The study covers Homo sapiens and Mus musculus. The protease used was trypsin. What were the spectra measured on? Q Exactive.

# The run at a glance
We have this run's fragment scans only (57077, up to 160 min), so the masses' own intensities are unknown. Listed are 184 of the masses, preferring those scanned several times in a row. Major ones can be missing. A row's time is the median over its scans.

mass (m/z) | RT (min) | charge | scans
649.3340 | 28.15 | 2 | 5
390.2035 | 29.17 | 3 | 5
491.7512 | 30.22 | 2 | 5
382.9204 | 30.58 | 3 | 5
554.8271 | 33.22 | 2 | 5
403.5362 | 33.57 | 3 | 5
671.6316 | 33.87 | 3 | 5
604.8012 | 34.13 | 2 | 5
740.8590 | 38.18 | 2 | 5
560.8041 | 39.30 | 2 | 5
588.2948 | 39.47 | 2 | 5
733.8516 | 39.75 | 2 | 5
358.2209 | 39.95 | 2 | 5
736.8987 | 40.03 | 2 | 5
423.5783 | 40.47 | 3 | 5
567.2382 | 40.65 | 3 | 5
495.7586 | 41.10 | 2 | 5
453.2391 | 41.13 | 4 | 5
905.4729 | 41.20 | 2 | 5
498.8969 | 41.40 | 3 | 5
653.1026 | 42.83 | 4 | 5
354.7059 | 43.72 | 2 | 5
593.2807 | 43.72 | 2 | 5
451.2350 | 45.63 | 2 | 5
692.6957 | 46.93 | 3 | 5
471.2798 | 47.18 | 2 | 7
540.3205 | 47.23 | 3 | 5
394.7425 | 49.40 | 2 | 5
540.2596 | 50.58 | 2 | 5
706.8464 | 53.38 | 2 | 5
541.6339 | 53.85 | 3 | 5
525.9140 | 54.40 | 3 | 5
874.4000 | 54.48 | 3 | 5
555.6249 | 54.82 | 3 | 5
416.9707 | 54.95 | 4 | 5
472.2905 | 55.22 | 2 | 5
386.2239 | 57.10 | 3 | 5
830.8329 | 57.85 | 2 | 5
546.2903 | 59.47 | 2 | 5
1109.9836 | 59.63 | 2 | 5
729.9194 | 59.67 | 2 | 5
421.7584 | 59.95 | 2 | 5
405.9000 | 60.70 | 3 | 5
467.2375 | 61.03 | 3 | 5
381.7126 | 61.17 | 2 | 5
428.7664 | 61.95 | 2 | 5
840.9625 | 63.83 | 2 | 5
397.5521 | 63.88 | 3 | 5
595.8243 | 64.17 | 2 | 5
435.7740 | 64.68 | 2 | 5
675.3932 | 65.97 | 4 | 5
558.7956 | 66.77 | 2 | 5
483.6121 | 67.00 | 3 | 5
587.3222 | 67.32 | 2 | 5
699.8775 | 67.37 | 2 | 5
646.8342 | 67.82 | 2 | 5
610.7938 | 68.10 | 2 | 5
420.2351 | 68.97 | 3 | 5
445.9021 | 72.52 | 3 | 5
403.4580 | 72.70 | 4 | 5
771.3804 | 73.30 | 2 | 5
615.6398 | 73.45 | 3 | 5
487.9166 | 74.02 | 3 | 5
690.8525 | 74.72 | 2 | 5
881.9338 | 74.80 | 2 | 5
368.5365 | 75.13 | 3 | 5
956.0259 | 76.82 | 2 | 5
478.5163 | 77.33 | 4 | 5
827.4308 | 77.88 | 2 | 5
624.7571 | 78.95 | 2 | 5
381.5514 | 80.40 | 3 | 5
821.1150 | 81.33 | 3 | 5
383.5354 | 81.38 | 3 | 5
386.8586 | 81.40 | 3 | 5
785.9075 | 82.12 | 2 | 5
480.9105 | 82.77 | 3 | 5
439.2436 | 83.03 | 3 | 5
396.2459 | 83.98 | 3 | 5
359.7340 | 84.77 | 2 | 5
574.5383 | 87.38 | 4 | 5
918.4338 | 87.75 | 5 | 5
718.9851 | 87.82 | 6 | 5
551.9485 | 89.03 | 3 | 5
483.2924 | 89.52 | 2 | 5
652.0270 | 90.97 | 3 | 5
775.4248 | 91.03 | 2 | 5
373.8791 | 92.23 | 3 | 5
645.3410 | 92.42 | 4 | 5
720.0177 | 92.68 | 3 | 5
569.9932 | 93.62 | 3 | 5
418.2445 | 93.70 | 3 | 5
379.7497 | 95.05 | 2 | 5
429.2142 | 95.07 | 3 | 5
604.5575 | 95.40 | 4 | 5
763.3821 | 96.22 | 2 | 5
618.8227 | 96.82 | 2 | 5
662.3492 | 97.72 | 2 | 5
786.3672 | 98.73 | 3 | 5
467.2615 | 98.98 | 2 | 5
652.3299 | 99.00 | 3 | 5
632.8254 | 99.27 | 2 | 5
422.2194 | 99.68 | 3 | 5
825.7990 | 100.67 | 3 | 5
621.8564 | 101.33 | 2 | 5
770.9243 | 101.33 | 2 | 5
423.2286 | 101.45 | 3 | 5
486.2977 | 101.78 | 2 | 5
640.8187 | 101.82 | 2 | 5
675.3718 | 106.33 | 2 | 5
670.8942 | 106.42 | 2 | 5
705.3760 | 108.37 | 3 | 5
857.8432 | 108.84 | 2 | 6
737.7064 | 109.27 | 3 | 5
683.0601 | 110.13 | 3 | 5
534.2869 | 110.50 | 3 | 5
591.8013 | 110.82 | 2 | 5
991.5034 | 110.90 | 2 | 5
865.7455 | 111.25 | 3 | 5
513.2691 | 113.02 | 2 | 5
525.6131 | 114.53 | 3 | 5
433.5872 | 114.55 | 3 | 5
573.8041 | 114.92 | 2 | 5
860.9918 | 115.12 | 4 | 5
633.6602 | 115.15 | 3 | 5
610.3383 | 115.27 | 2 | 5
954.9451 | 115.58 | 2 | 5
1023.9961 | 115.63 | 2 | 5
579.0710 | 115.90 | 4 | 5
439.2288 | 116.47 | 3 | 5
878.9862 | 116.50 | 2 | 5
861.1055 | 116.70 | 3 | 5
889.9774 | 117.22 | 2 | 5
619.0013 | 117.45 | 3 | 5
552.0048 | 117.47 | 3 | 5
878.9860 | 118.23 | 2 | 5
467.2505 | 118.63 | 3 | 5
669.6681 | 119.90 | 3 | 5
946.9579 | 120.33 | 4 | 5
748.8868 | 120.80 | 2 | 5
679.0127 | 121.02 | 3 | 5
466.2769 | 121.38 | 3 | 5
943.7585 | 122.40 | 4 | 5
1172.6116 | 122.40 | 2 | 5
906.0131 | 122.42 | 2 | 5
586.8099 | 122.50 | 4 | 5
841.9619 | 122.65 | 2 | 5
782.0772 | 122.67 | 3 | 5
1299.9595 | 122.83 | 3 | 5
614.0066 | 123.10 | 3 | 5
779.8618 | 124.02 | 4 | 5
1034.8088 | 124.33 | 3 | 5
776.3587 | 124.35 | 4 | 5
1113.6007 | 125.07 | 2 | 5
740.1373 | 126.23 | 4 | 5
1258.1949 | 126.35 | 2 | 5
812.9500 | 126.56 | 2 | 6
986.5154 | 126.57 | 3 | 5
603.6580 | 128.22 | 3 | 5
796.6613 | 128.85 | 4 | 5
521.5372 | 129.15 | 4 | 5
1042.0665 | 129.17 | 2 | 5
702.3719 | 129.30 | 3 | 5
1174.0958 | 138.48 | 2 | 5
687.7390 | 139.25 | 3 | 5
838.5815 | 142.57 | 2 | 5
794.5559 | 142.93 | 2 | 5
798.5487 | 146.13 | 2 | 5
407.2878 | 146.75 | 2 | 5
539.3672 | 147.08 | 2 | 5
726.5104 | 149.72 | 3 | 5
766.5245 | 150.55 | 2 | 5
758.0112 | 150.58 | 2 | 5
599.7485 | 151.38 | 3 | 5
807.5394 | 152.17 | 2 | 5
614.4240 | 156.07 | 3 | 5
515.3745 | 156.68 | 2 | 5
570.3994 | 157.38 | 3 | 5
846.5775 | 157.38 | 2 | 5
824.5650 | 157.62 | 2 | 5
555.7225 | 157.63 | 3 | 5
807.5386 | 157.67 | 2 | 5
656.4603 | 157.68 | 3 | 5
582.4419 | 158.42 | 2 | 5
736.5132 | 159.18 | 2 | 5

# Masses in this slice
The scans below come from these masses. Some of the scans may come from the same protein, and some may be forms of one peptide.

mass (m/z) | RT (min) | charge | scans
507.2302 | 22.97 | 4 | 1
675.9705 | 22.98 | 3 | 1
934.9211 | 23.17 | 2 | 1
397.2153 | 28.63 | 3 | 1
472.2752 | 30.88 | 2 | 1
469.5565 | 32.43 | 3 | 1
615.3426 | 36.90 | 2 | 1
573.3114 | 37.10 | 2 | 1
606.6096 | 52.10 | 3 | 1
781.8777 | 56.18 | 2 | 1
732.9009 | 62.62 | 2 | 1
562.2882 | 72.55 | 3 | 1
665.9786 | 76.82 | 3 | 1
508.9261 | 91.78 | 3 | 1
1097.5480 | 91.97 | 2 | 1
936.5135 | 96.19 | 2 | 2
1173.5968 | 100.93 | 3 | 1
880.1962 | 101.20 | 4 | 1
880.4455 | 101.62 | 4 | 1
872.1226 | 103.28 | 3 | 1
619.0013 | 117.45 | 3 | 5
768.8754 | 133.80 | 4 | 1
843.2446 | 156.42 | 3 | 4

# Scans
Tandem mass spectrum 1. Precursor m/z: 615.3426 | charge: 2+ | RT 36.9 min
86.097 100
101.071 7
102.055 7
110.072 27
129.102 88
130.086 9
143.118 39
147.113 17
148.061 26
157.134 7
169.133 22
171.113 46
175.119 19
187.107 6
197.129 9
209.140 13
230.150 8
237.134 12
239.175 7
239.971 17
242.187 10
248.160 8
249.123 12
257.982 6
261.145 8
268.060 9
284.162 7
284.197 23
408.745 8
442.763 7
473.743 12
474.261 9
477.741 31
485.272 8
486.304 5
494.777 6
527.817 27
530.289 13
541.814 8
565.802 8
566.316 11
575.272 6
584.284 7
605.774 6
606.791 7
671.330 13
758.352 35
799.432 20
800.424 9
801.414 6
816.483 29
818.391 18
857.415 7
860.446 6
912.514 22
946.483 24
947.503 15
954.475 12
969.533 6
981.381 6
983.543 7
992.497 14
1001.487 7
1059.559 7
Sequence: VAIKDKQEGIE
Confidence: 99%
Labelled peaks: 86.10 = L/I immonium | 101.07 = Q immonium | 102.06 = E immonium | 143.12 = a2 | 148.06 = y1 | 171.11 = b2 | 261.15 = y2 | 284.20 = b3 | 473.74 = y8^2+ | 485.27 = b9^2+ | 530.29 = y9^2+ | 541.81 = b10^2+ | 565.80 = y10^2+ | 575.27 = y5 | 818.39 = y7 | 912.51 = b8 | 946.48 = y8 | 969.53 = b9 | 1059.56 = y9

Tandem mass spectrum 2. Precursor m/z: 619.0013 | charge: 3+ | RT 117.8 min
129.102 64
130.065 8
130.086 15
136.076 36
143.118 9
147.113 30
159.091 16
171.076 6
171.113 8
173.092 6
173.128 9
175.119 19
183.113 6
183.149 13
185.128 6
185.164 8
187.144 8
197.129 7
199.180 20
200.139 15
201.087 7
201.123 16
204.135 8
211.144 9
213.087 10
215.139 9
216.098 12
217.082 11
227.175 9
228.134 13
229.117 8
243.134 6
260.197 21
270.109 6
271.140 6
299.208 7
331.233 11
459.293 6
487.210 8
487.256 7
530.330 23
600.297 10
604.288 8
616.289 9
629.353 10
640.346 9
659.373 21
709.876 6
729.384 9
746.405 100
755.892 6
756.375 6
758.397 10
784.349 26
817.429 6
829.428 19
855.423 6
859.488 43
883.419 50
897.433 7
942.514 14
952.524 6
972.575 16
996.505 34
Sequence: YKEEYAVLISEAQAIK
Confidence: 99%
Labelled peaks: 129.10 = y1-H2O | 130.09 = y1-NH3 | 136.08 = Y immonium | 143.12 = int(AV-CO) | 147.11 = y1 | 171.11 = int(AV) | 173.09 = int(EA-CO) | 173.13 = int(IS-CO) | 183.11 = int(IS-H2O) | 185.13 = int(AI) | 199.18 = int(LI-CO) | 201.09 = int(EA) | 201.12 = int(IS) | 217.08 = int(SE) | 227.18 = int(LI) | 260.20 = y2 | 271.14 = int(AQA) | 331.23 = y3 | 459.29 = y4 | 530.33 = y5 | 659.37 = y6 | 729.38 = y7-NH3 | 746.41 = y7 | 784.35 = b6 | 855.42 = a7 | 859.49 = y8 | 883.42 = b7 | 972.58 = y9 | 996.51 = b8

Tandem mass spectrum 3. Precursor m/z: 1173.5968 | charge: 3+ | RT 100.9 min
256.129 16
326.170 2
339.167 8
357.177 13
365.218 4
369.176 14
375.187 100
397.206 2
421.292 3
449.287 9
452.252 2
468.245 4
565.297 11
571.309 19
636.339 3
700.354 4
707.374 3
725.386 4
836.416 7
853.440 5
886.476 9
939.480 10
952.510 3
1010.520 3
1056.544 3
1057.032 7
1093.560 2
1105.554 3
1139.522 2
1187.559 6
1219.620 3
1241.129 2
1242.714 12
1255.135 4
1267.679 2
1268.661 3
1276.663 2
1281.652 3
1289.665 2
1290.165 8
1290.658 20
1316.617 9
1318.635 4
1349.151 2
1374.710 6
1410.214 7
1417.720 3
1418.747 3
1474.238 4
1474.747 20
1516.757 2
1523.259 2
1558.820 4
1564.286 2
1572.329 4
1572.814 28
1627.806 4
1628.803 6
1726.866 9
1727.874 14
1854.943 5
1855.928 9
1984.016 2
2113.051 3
Sequence: VLVHPPQDGEDEPTLVQ[Deamidated]KEPVEAAPAAEPVPAST
Confidence: 85%
Labelled peaks: 256.13 = int(PAS) | 326.17 = int(EPV) | 357.18 = y4-H2O | 365.22 = int(PVPA) | 369.18 = int(EAAP) | 375.19 = y4 | 421.29 = a4 | 449.29 = b4 | 452.25 = int(PVPAS) | 468.25 = int(PVEAA) | 565.30 = int(PVEAAP) | 571.31 = y6 | 700.35 = y7 | 886.48 = b8 | 939.48 = y10 | 1010.52 = y11 | 1057.03 = b19^2+ | 1093.56 = y22-NH3^2+ | 1105.55 = b20^2+ | 1187.56 = b11 | 1219.62 = b22^2+ | 1255.14 = b23^2+ | 1281.65 = b24-H2O^2+ | 1290.66 = b24^2+ | 1316.62 = b12 | 1374.71 = b26^2+ | 1410.21 = b27^2+ | 1474.75 = b28^2+ | 1523.26 = b29^2+ | 1564.29 = b30-NH3^2+ | 1572.81 = b30^2+ | 1627.81 = b15 | 1628.80 = b15 iso1 | 1726.87 = b16 | 1727.87 = b16 iso1 | 1855.93 = b17 | 1984.02 = b18 | 2113.05 = b19

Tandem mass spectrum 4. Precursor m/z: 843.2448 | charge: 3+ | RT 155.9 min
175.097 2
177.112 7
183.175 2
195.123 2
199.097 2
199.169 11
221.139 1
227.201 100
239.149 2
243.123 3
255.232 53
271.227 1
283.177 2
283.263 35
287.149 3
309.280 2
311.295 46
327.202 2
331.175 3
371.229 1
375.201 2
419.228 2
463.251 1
Sequence: unidentified

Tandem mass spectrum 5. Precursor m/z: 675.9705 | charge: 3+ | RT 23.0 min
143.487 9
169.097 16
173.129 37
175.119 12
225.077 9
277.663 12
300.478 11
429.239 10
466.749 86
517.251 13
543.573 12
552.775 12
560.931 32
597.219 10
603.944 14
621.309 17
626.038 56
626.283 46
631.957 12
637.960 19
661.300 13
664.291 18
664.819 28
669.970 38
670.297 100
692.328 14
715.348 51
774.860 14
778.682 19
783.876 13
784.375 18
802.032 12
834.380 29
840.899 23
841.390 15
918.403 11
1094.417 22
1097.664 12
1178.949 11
Sequence: DTENHTSHGDGRQEVTSR
Confidence: 90%
Labelled peaks: 175.12 = y1 | 429.24 = y7-H2O^2+ | 466.75 = y8^2+ | 552.78 = y10^2+ | 560.93 = y15^3+ | 597.22 = b5 | 603.94 = y16^3+ | 621.31 = y11^2+ | 664.82 = y12^2+ | 669.97 = parent-H2O^3+ | 670.30 = parent-NH3^3+ | 715.35 = y13^2+ | 774.86 = y14-H2O^2+ | 783.88 = y14^2+ | 784.38 = y14^2+ iso1 | 840.90 = y15^2+ | 1094.42 = b10

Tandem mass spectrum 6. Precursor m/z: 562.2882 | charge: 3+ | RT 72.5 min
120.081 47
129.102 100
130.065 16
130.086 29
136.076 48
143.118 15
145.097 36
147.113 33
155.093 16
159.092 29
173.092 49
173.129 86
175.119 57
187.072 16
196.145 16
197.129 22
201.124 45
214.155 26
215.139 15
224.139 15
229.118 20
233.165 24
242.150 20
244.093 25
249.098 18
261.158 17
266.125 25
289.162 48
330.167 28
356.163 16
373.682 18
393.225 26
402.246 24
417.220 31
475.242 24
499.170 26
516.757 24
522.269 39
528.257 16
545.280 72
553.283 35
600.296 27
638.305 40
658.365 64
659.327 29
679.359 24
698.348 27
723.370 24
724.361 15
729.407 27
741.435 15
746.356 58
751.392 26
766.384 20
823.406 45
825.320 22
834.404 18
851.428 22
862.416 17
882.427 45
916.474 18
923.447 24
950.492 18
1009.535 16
Sequence: DKQEVLDQALQQNR
Confidence: 90%
Labelled peaks: 175.12 = y1 | 289.16 = y2 | 417.22 = y3 | 528.26 = y4-NH3 | 545.28 = y4 | 600.30 = b5 | 658.37 = y5 | 729.41 = y6

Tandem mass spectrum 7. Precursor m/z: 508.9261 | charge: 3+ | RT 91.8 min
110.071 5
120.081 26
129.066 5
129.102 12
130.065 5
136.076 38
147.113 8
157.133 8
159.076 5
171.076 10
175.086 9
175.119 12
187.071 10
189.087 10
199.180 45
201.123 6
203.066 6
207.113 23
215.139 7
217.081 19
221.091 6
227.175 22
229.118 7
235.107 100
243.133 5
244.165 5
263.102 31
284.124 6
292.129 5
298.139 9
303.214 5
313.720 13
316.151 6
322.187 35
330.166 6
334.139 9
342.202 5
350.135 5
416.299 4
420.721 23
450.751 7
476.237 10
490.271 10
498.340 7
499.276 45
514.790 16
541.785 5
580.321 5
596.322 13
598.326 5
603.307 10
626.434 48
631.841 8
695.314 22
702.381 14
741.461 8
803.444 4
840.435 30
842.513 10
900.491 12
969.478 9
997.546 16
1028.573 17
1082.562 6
Sequence: DFAYGETDPLIRK
Confidence: 99%
Labelled peaks: 120.08 = F immonium | 129.10 = y1-H2O | 136.08 = Y immonium | 147.11 = y1 | 235.11 = a2 | 263.10 = b2 | 292.13 = int(AYG) | 303.21 = y2 | 313.72 = y5^2+ | 334.14 = b3 | 350.14 = int(YGE) | 416.30 = y3 | 514.79 = y9^2+ | 596.32 = y10^2+ | 626.43 = y5 | 631.84 = y11^2+ | 741.46 = y6 | 842.51 = y7 | 1028.57 = y9
Probable co-eluting peptide: LLDSVPPTAISHFK, charge 3, m/z 508.95; its peaks: 227.18 = b2 | 342.20 = b3 | 803.44 = y7 | 900.49 = y8 | 997.55 = y9

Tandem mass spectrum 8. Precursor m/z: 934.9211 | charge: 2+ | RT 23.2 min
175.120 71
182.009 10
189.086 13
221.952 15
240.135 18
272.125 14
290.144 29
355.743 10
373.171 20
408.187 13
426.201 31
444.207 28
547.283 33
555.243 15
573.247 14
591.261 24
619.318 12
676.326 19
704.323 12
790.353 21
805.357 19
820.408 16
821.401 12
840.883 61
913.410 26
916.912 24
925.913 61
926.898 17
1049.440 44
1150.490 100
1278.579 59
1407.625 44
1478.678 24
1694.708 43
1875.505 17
Sequence: TSTTAEKTDEEEKEDR
Confidence: 99%
Labelled peaks: 175.12 = y1 | 189.09 = b2 | 272.13 = b3-H2O | 290.14 = y2 | 373.17 = b4-H2O | 444.21 = b5-H2O | 547.28 = y4 | 573.25 = b6-H2O | 591.26 = b6 | 676.33 = y5 | 704.32 = y11^2+ | 790.35 = b14^2+ | 805.36 = y6 | 820.41 = b8 | 840.88 = y14^2+ | 925.91 = parent-H2O^2+ | 1049.44 = y8 | 1150.49 = y9 | 1278.58 = y10 | 1407.63 = y11 | 1478.68 = y12 | 1694.71 = b15

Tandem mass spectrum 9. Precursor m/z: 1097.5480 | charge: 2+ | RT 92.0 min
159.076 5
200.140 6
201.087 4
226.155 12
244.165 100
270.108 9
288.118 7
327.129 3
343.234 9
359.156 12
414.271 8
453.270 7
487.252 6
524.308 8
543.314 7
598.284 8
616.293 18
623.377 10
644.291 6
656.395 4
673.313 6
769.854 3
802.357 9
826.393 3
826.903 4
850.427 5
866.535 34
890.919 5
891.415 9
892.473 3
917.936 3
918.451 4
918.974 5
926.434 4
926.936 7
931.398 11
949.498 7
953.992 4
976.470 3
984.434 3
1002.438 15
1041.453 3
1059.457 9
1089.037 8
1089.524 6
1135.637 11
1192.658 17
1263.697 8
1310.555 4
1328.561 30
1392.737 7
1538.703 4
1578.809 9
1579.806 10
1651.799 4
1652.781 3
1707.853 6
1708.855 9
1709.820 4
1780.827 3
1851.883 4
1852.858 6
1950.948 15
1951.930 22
Sequence: ASEAKEGEEAGPGDPLLEAVPK
Confidence: 99%
Labelled peaks: 159.08 = b2 | 200.14 = int(AK) | 201.09 = int(EA) | 226.16 = y2-H2O | 244.17 = y2 | 270.11 = b3-H2O | 288.12 = b3 | 327.13 = int(GPGD) | 343.23 = y3 | 359.16 = b4 | 414.27 = y4 | 453.27 = int(PLLE) | 487.25 = b5 | 524.31 = int(PLLEA) | 543.31 = y5 | 598.28 = b6-H2O | 616.29 = b6 | 623.38 = int(PLLEAV) | 656.40 = y6 | 673.31 = b7 | 769.85 = b16^2+ | 802.36 = b8 | 826.39 = b17^2+ | 866.54 = y8 | 890.92 = b18^2+ | 891.42 = b18^2+ iso1 | 926.43 = b19^2+ | 926.94 = b19^2+ iso1 | 931.40 = b9 | 953.99 = y19^2+ | 984.43 = b10-H2O | 1002.44 = b10 | 1041.45 = b11-H2O | 1059.46 = b11 | 1089.04 = parent-NH3^2+ | 1135.64 = y11 | 1192.66 = y12 | 1263.70 = y13 | 1310.56 = b14-H2O | 1328.56 = b14 | 1392.74 = y14 | 1538.70 = b16 | 1578.81 = y16 | 1579.81 = y16 iso1 | 1707.85 = y17 | 1708.86 = y17 iso1 | 1780.83 = b18 | 1950.95 = b20

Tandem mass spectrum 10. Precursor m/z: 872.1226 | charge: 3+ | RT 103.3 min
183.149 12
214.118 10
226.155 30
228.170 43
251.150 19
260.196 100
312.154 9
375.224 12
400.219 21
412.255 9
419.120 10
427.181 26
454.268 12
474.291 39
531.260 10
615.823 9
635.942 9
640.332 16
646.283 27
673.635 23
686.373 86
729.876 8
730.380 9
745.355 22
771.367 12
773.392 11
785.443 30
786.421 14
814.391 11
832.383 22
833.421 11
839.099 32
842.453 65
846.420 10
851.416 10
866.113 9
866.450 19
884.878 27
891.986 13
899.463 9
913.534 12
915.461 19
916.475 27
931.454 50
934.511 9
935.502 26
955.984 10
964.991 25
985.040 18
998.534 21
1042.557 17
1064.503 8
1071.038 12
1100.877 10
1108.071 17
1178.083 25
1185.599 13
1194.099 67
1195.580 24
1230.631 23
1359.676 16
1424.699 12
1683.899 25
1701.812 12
Sequence: unassigned

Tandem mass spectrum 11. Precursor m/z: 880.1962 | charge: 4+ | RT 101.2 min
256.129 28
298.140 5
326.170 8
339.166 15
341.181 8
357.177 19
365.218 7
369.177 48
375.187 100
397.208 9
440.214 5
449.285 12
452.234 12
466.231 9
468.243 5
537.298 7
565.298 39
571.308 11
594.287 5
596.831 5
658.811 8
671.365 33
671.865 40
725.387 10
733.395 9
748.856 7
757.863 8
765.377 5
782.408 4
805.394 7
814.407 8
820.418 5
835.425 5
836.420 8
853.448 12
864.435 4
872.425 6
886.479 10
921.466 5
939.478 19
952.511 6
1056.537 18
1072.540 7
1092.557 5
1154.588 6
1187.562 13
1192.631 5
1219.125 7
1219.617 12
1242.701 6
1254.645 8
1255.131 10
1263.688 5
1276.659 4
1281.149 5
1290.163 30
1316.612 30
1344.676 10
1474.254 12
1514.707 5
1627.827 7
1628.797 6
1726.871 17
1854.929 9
Compared with scan 3, this peptide measures about 1.01 Da lighter. Shared peaks include that scan's b8, b11, b12, b15, b16, y4, y6 and y10. Moved by the same mass, divided by the ion's charge: scan 3's b17 to 1854.93, b19^2+ to 1056.54, b22^2+ to 1219.13, b23^2+ to 1254.65, b24^2+ to 1290.16.
Sequence: VLVHPPQDGEDEPTLVQKEPVEAAPAAEPVPAST
Confidence: 90%
Labelled peaks: 256.13 = int(PAS) | 298.14 = int(AEP) | 326.17 = int(EPV) | 357.18 = y4-H2O | 365.22 = int(PVPA) | 369.18 = int(EAAP) | 375.19 = y4 | 397.21 = int(PVEA) | 449.29 = b4 | 466.23 = int(PAAEP) | 468.24 = int(PVEAA) | 565.30 = int(PVEAAP) | 571.31 = y6 | 594.29 = b11^2+ | 658.81 = b12^2+ | 748.86 = b14-H2O^2+ | 757.86 = b14^2+ | 805.39 = b15-H2O^2+ | 814.41 = b15^2+ | 886.48 = b8 | 921.47 = y10-H2O | 939.48 = y10 | 1056.54 = b19^2+ | 1072.54 = b10 | 1154.59 = b21^2+ | 1187.56 = b11 | 1219.13 = b22^2+ | 1219.62 = b22^2+ iso1 | 1254.65 = b23^2+ | 1281.15 = b24-H2O^2+ | 1290.16 = b24^2+ | 1316.61 = b12 | 1474.25 = b28^2+ | 1514.71 = b14 | 1627.83 = b15 | 1726.87 = b16 | 1854.93 = b17

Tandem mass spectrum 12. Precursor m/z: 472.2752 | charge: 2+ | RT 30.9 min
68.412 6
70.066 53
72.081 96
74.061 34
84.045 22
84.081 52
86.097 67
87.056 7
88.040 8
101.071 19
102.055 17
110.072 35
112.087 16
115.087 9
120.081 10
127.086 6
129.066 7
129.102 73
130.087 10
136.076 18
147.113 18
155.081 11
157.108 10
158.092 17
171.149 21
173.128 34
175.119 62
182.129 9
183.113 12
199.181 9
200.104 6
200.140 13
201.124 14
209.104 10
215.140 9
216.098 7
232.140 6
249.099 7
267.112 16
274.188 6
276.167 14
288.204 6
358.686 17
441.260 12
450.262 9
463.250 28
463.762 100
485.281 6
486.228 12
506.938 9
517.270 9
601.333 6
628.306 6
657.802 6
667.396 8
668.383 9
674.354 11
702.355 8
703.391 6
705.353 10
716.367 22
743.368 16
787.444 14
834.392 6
Sequence: RLGGGLGGTR
Confidence: 99%
Labelled peaks: 74.06 = T immonium | 86.10 = L/I immonium | 112.09 = R-NH3 immonium | 157.11 = y1-H2O | 158.09 = y1-NH3 | 175.12 = y1 | 216.10 = int(GGT) | 276.17 = y2 | 441.26 = b5 | 463.76 = parent-NH3^2+ | 485.28 = y5-H2O | 668.38 = b8 | 674.35 = y8 | 787.44 = y9

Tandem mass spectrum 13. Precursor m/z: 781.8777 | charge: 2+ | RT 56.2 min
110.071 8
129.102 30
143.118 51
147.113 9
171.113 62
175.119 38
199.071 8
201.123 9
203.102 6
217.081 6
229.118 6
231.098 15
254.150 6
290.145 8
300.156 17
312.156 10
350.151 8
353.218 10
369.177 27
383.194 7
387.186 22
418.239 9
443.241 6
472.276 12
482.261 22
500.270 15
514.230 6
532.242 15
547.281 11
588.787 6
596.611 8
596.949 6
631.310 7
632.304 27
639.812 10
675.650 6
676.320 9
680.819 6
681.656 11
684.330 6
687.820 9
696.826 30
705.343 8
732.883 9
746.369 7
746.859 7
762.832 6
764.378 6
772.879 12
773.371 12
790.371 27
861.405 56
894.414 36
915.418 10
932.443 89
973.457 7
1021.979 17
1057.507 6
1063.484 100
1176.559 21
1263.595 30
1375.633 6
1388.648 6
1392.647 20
Sequence: AVESLMAANEEKDR
Confidence: 99%
Labelled peaks: 143.12 = a2 | 171.11 = b2 | 175.12 = y1 | 199.07 = int(ES-H2O) | 201.12 = int(SL) | 217.08 = int(ES) | 229.12 = int(VE) | 290.15 = y2 | 300.16 = b3 | 369.18 = b4-H2O | 387.19 = b4 | 418.24 = y3 | 472.28 = a5 | 482.26 = b5-H2O | 500.27 = b5 | 532.24 = y9^2+ | 547.28 = y4 | 588.79 = y10^2+ | 631.31 = b6 | 632.30 = y11^2+ | 676.32 = y5 | 684.33 = b7-H2O | 687.82 = y12-H2O^2+ | 696.83 = y12^2+ | 746.37 = y13^2+ | 772.88 = parent-H2O^2+ | 773.37 = parent-NH3^2+ | 790.37 = y6 | 861.41 = y7 | 915.42 = y8-NH3 | 932.44 = y8 | 1063.48 = y9 | 1176.56 = y10 | 1263.60 = y11 | 1375.63 = y12-NH3 | 1388.65 = b13 | 1392.65 = y12

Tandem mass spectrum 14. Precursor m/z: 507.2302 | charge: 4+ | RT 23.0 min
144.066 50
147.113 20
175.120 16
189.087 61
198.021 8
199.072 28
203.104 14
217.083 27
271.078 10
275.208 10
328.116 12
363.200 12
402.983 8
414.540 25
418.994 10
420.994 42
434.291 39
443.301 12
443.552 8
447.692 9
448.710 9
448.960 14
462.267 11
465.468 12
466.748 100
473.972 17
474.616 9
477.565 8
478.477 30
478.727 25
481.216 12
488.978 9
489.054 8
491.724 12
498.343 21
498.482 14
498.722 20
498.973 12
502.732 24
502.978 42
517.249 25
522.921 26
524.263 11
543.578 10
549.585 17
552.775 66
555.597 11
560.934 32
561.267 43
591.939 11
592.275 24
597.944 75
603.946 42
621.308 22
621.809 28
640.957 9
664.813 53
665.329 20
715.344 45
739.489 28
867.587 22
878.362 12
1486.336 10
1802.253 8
The same neutral mass as scan 5, at another charge and at about the same time. Shared peaks include scan 5's y1, y8^2+, y10^2+, y11^2+, y12^2+, y13^2+, y15^3+ and y16^3+.
Sequence: DTENHTSHGDGRQEVTSR
Confidence: 99%
Labelled peaks: 175.12 = y1 | 189.09 = a2 | 199.07 = b2-H2O | 217.08 = b2 | 328.12 = b3-H2O | 363.20 = y3 | 414.54 = y11^3+ | 443.55 = y12^3+ | 462.27 = y4 | 466.75 = y8^2+ | 478.48 = y17^4+ | 478.73 = y17^4+ iso1 | 502.73 = parent-H2O^4+ | 502.98 = parent-NH3^4+ | 522.92 = y14^3+ | 524.26 = y9^2+ | 552.78 = y10^2+ | 560.93 = y15^3+ | 561.27 = y15^3+ iso1 | 603.95 = y16^3+ | 621.31 = y11^2+ | 621.81 = y11^2+ iso1 | 664.81 = y12^2+ | 715.34 = y13^2+

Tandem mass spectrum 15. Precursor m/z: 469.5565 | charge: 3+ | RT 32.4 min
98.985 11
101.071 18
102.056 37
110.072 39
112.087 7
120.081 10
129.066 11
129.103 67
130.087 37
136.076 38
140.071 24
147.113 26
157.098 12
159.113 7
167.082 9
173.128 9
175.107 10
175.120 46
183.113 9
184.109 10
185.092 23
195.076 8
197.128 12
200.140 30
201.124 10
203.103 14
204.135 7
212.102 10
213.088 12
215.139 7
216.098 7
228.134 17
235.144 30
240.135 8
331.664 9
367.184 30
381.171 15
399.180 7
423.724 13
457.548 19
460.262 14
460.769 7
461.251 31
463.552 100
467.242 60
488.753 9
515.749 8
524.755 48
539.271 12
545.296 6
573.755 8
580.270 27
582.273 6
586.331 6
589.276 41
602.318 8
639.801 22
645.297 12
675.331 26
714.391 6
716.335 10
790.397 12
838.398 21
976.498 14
Sequence: QTEDSLASERDR
Confidence: 99%
Labelled peaks: 101.07 = a1 | 102.06 = E immonium | 112.09 = R-NH3 immonium | 175.12 = y1 | 212.10 = b2-H2O | 213.09 = b2-NH3 | 331.66 = y5^2+ | 367.18 = y6^2+ | 423.72 = y7^2+ | 463.55 = parent-H2O^3+ | 467.24 = y8^2+ | 515.75 = y9-H2O^2+ | 524.76 = y9^2+ | 580.27 = y10-H2O^2+ | 589.28 = y10^2+ | 639.80 = y11^2+ | 645.30 = y5-NH3 | 716.34 = y6-NH3

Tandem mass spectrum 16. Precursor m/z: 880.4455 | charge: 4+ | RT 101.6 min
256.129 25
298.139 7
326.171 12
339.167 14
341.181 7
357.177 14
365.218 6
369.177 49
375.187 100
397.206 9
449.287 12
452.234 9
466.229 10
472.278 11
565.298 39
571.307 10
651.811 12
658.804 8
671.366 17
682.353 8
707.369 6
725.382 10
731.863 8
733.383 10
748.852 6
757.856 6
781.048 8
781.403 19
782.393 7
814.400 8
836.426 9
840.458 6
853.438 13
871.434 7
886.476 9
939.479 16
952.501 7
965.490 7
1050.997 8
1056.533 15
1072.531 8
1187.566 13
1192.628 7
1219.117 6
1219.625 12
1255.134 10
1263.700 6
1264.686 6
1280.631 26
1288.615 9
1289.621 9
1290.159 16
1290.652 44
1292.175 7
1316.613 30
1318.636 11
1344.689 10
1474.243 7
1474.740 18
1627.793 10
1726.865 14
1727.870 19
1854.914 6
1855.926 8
Sequence: VLVHPPQDGEDEPTLVQKEPVEAAPAAEPVPAST as its M+1 isotope
Confidence: 80%
Labelled peaks: 256.13 = int(PAS) | 298.14 = int(AEP) | 326.17 = int(EPV) | 357.18 = y4-H2O | 365.22 = int(PVPA) | 369.18 = int(EAAP) | 375.19 = y4 | 397.21 = int(PVEA) | 449.29 = b4 | 466.23 = int(PAAEP) | 565.30 = int(PVEAAP) | 571.31 = y6 | 658.80 = b12^2+ | 748.85 = b14-H2O^2+ | 757.86 = b14^2+ | 814.40 = b15^2+ | 886.48 = b8 | 939.48 = y10 | 1056.53 = b19^2+ | 1072.53 = b10 | 1187.57 = b11 | 1219.12 = b22^2+ | 1219.63 = b22^2+ iso1 | 1288.62 = a12 | 1289.62 = a12 iso1 | 1290.16 = b24^2+ | 1290.65 = b24^2+ iso1 | 1316.61 = b12 | 1474.24 = b28^2+ | 1474.74 = b28^2+ iso1 | 1627.79 = b15 | 1726.87 = b16 | 1727.87 = b16 iso1 | 1854.91 = b17 | 1855.93 = b17 iso1

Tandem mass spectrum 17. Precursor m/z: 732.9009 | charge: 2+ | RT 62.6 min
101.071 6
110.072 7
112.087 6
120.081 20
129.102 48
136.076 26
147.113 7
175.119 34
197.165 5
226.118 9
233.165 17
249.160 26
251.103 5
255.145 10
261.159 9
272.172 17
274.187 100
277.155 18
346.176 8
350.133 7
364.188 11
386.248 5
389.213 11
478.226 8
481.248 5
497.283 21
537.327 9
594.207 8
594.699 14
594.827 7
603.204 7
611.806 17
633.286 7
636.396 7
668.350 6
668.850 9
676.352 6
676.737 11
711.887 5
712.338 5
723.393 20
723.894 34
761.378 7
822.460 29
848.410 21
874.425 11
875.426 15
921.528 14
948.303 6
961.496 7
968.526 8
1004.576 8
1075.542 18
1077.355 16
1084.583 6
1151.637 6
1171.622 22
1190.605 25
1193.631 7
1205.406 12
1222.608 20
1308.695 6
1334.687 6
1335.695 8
Sequence: IYSYVVSRPQPR
Confidence: 99%
Labelled peaks: 101.07 = Q immonium | 112.09 = R-NH3 immonium | 136.08 = Y immonium | 175.12 = y1 | 249.16 = a2 | 255.15 = y2-NH3 | 272.17 = y2 | 277.16 = b2 | 346.18 = b3-H2O | 364.19 = b3 | 497.28 = y4 | 594.83 = y10^2+ | 723.39 = y6-NH3 | 723.89 = parent-H2O^2+ | 822.46 = y7-NH3 | 921.53 = y8-NH3 | 968.53 = b8 | 1084.58 = y9-NH3 | 1171.62 = y10-NH3 | 1193.63 = b10 | 1334.69 = y11-NH3
Probable co-eluting peptide: KLFNLSKEDDVR, charge 2, m/z 732.40; its peaks: 274.19 = y2 | 389.21 = y3 | 633.29 = y5 | 761.38 = y6 | 848.41 = y7 | 961.50 = y8 | 1075.54 = y9 | 1190.61 = b10 | 1222.61 = y10 | 1335.70 = y11

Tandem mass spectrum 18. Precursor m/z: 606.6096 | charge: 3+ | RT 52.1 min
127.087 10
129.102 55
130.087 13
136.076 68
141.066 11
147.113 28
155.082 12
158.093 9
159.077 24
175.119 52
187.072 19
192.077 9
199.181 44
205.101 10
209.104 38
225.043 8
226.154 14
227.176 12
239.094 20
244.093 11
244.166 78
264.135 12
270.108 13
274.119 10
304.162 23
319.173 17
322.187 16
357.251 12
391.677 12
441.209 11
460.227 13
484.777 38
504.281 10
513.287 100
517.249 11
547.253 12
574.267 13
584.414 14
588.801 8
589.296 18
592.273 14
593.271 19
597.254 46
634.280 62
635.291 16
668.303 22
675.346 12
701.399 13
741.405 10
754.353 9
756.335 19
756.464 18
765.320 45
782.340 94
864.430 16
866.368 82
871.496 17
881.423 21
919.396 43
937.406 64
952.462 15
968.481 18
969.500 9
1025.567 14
Sequence: AHLGSSDNVATMSNEER
Confidence: 99%
Labelled peaks: 158.09 = y1-NH3 | 175.12 = y1 | 209.10 = b2 | 304.16 = y2 | 322.19 = b3 | 391.68 = b8^2+ | 441.21 = b9^2+ | 547.25 = y4 | 634.28 = y5 | 668.30 = b7 | 754.35 = a8 | 765.32 = y6 | 782.34 = b8 | 866.37 = y7 | 919.40 = y8-H2O | 937.41 = y8
Probable co-eluting peptide: GEGPDGDVKLPK, charge 2, m/z 606.32; its peaks: 147.11 = y1 | 187.07 = b2 | 244.09 = b3 | 244.17 = y2 | 357.25 = y3 | 584.41 = y5 | 756.46 = y7 | 1025.57 = y10

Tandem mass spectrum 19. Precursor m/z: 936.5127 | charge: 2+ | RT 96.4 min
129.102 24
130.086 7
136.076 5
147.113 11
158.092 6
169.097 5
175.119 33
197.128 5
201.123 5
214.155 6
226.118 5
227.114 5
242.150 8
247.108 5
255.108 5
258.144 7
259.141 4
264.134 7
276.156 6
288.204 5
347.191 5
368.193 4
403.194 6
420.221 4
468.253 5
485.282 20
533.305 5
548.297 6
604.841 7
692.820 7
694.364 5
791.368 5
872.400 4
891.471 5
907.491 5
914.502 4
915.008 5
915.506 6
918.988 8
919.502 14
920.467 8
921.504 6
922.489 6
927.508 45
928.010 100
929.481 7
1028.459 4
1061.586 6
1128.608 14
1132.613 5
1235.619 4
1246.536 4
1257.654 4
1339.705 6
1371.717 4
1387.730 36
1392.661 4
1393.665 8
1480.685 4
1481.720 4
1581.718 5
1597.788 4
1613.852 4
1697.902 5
Sequence: QISRPSAAGINLMIGSTR
Confidence: 99%
Labelled peaks: 158.09 = y1-NH3 | 175.12 = y1 | 201.12 = int(IS) | 214.16 = a2 | 242.15 = b2 | 258.14 = int(IGS) | 259.14 = y2-NH3 | 403.19 = y4-NH3 | 420.22 = y4 | 468.25 = b4-NH3 | 485.28 = b4 | 533.31 = y5 | 548.30 = b11^2+ | 604.84 = b12^2+ | 694.36 = y14^2+ | 891.47 = y8 | 927.51 = parent-H2O^2+ | 1061.59 = y10 | 1132.61 = y11 | 1339.71 = b13 | 1387.73 = y14 | 1613.85 = y16-NH3 | 1697.90 = b17

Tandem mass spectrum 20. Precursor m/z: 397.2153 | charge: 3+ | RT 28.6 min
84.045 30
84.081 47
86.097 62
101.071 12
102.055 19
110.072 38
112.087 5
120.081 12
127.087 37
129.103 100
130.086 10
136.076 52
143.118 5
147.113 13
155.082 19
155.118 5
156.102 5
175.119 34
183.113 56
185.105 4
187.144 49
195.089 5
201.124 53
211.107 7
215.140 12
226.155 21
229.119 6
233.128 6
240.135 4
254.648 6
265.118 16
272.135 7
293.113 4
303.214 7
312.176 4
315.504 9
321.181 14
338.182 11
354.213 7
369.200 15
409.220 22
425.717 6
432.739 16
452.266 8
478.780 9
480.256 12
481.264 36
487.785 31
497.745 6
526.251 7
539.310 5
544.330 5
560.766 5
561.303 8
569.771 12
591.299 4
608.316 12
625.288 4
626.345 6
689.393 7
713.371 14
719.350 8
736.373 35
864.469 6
Sequence: EVPKQQAAYR
Confidence: 99%
Labelled peaks: 84.05 = E-H2O immonium | 84.08 = K-NH3 immonium | 101.07 = Q immonium | 102.06 = a1 | 112.09 = R-NH3 immonium | 136.08 = Y immonium | 175.12 = y1 | 201.12 = a2 | 211.11 = b2-H2O | 229.12 = b2 | 321.18 = y8^3+ | 338.18 = y2 | 354.21 = int(PKQ) | 409.22 = y3 | 432.74 = y7^2+ | 480.26 = y4 | 481.26 = y8^2+ | 608.32 = y5 | 719.35 = y6-NH3 | 736.37 = y6 | 864.47 = y7

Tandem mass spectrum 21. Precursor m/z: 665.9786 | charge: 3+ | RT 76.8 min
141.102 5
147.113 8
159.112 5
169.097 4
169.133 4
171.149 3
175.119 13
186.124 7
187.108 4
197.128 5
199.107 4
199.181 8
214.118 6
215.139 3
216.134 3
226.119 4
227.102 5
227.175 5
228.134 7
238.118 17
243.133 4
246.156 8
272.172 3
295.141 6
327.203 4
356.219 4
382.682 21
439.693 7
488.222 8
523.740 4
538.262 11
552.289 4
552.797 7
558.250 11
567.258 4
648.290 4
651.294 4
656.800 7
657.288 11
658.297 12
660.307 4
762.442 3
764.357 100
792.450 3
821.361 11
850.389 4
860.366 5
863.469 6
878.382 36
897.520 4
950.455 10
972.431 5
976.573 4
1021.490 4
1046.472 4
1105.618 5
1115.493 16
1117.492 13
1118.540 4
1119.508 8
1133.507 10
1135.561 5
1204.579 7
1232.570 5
Sequence: RPMSGEYGPASVPEYEAR
Confidence: 99%
Labelled peaks: 141.10 = int(PA-CO) | 159.11 = int(SV-CO) | 169.10 = int(PA) | 169.13 = int(VP-CO) | 175.12 = y1 | 187.11 = int(SV) | 197.13 = int(VP) | 199.11 = int(PE-CO) | 226.12 = int(GPA) | 227.10 = int(PE) | 246.16 = y2 | 382.68 = y6^2+ | 439.69 = b8^2+ | 488.22 = b9^2+ | 523.74 = b10^2+ | 538.26 = y4 | 558.25 = b11-H2O^2+ | 567.26 = b11^2+ | 656.80 = b13-NH3^2+ | 658.30 = b6 | 660.31 = parent-NH3^3+ | 764.36 = y6 | 821.36 = b7 | 850.39 = a8 | 860.37 = b8-H2O | 878.38 = b8 | 950.46 = y8 | 1021.49 = y9 | 1046.47 = b10 | 1115.49 = b11-H2O | 1118.54 = y10 | 1133.51 = b11 | 1204.58 = a12 | 1232.57 = b12

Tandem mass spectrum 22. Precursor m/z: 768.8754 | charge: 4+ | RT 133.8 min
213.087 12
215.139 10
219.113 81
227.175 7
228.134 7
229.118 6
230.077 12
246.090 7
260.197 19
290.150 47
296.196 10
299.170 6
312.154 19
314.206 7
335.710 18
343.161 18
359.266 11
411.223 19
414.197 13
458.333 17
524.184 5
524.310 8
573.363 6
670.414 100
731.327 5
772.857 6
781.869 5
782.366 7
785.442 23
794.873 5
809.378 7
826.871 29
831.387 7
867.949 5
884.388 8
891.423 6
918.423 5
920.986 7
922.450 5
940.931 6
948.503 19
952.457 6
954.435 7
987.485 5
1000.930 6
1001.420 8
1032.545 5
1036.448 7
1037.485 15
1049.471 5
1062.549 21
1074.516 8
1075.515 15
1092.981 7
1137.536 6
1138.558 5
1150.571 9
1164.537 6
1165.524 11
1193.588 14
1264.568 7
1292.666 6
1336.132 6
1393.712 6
Sequence: AFALNDLDDYEKHFTVMNYDPDVVLK
Confidence: 99%
Labelled peaks: 213.09 = int(DP) | 219.11 = b2 | 228.13 = int(LN) | 229.12 = int(DL) | 230.08 = int(ND) | 246.09 = int(MN) | 260.20 = y2 | 290.15 = b3 | 299.17 = int(ALN) | 312.15 = int(PDV) | 335.71 = y6^2+ | 343.16 = int(LND) | 359.27 = y3 | 411.22 = int(PDVV) | 414.20 = int(ALND) | 458.33 = y4 | 524.18 = int(MNYD) | 524.31 = int(PDVVL) | 573.36 = y5 | 670.41 = y6 | 785.44 = y7 | 831.39 = b14-H2O^2+ | 948.50 = y8 | 1062.55 = y9 | 1164.54 = y19^2+ | 1193.59 = y10 | 1292.67 = y11 | 1393.71 = y12

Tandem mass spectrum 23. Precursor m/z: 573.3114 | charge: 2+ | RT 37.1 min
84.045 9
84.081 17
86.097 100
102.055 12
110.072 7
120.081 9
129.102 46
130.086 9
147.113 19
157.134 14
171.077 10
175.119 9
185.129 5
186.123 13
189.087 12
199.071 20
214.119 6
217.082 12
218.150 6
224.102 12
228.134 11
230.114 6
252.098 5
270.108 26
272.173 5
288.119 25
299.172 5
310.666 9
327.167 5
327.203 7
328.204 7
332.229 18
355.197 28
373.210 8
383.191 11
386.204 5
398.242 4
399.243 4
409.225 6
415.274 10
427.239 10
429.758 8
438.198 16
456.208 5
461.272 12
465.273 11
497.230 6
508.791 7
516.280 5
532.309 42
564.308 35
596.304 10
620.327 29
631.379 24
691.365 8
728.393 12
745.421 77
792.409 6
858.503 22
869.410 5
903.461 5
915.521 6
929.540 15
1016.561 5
Sequence: ESAINVAEGKK
Confidence: 99%
Labelled peaks: 84.05 = E-H2O immonium | 84.08 = K-NH3 immonium | 86.10 = L/I immonium | 102.06 = a1 | 129.10 = y1-H2O | 130.09 = y1-NH3 | 147.11 = y1 | 157.13 = int(AI-CO) | 185.13 = int(AI) | 186.12 = int(GK) | 189.09 = a2 | 199.07 = b2-H2O | 214.12 = int(NV) | 217.08 = b2 | 228.13 = int(IN) | 270.11 = b3-H2O | 288.12 = b3 | 299.17 = int(AIN) | 327.20 = int(INV) | 332.23 = y3 | 373.21 = y7^2+ | 383.19 = b4-H2O | 386.20 = int(SAIN) | 398.24 = int(AINV) | 429.76 = y8^2+ | 461.27 = y4 | 465.27 = y9^2+ | 497.23 = b5-H2O | 508.79 = y10^2+ | 532.31 = y5 | 564.31 = parent-H2O^2+ | 596.30 = b6-H2O | 631.38 = y6 | 728.39 = y7-NH3 | 745.42 = y7 | 858.50 = y8 | 929.54 = y9

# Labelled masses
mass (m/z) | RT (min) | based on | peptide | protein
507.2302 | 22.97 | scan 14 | DTENHTSHGDGRQEVTSR | MARK3
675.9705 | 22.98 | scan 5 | DTENHTSHGDGRQEVTSR | MARK3
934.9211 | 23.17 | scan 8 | TSTTAEKTDEEEKEDR | DDX19A
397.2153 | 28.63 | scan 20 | EVPKQQAAYR | RCC2
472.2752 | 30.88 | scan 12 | RLGGGLGGTR | SNRNP70
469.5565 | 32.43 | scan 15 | QTEDSLASERDR | KTN1
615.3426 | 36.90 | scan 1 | VAIKDKQEGIE | POLR2J
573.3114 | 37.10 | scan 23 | ESAINVAEGKK | STOML2
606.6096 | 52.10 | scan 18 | AHLGSSDNVATMSNEER | FAM169A
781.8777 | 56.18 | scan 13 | AVESLMAANEEKDR | PPFIBP1
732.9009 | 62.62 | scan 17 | IYSYVVSRPQPR | FAF2
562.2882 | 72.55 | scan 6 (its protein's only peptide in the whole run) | DKQEVLDQALQQNR | CEP89 (rests on one peptide)
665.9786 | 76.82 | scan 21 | RPMSGEYGPASVPEYEAR | FAM169A
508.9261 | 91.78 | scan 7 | DFAYGETDPLIRK | TTLL12
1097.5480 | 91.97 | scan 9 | ASEAKEGEEAGPGDPLLEAVPK | CDC37
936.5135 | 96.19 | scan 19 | QISRPSAAGINLMIGSTR | DHX9
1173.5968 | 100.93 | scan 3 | VLVHPPQDGEDEPTLVQ[Deamidated]KEPVEAAPAAEPVPAST | CLPP
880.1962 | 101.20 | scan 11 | VLVHPPQDGEDEPTLVQKEPVEAAPAAEPVPAST | CLPP
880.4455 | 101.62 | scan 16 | VLVHPPQDGEDEPTLVQKEPVEAAPAAEPVPAST as its M+1 isotope (uncertain) | CLPP, if the peptide is right
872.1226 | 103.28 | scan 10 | unknown | -
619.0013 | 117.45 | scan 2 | YKEEYAVLISEAQAIK | DYNC1H1
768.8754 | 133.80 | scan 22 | AFALNDLDDYEKHFTVMNYDPDVVLK | TTLL12
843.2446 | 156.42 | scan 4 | unknown | -

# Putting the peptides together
- Scans 7 and 22: 2 peptides of Tubulin--tyrosine ligase-like protein 12 (TTLL12, Q14166). These scans cover residues 241-253 and 499-524 of its 644 residues.
- Scans 18 and 21: 2 peptides of Soluble lamin-associated protein of 75 kDa (FAM169A, Q9Y6X4). These scans cover residues 275-292 and 522-538 of its 670 residues.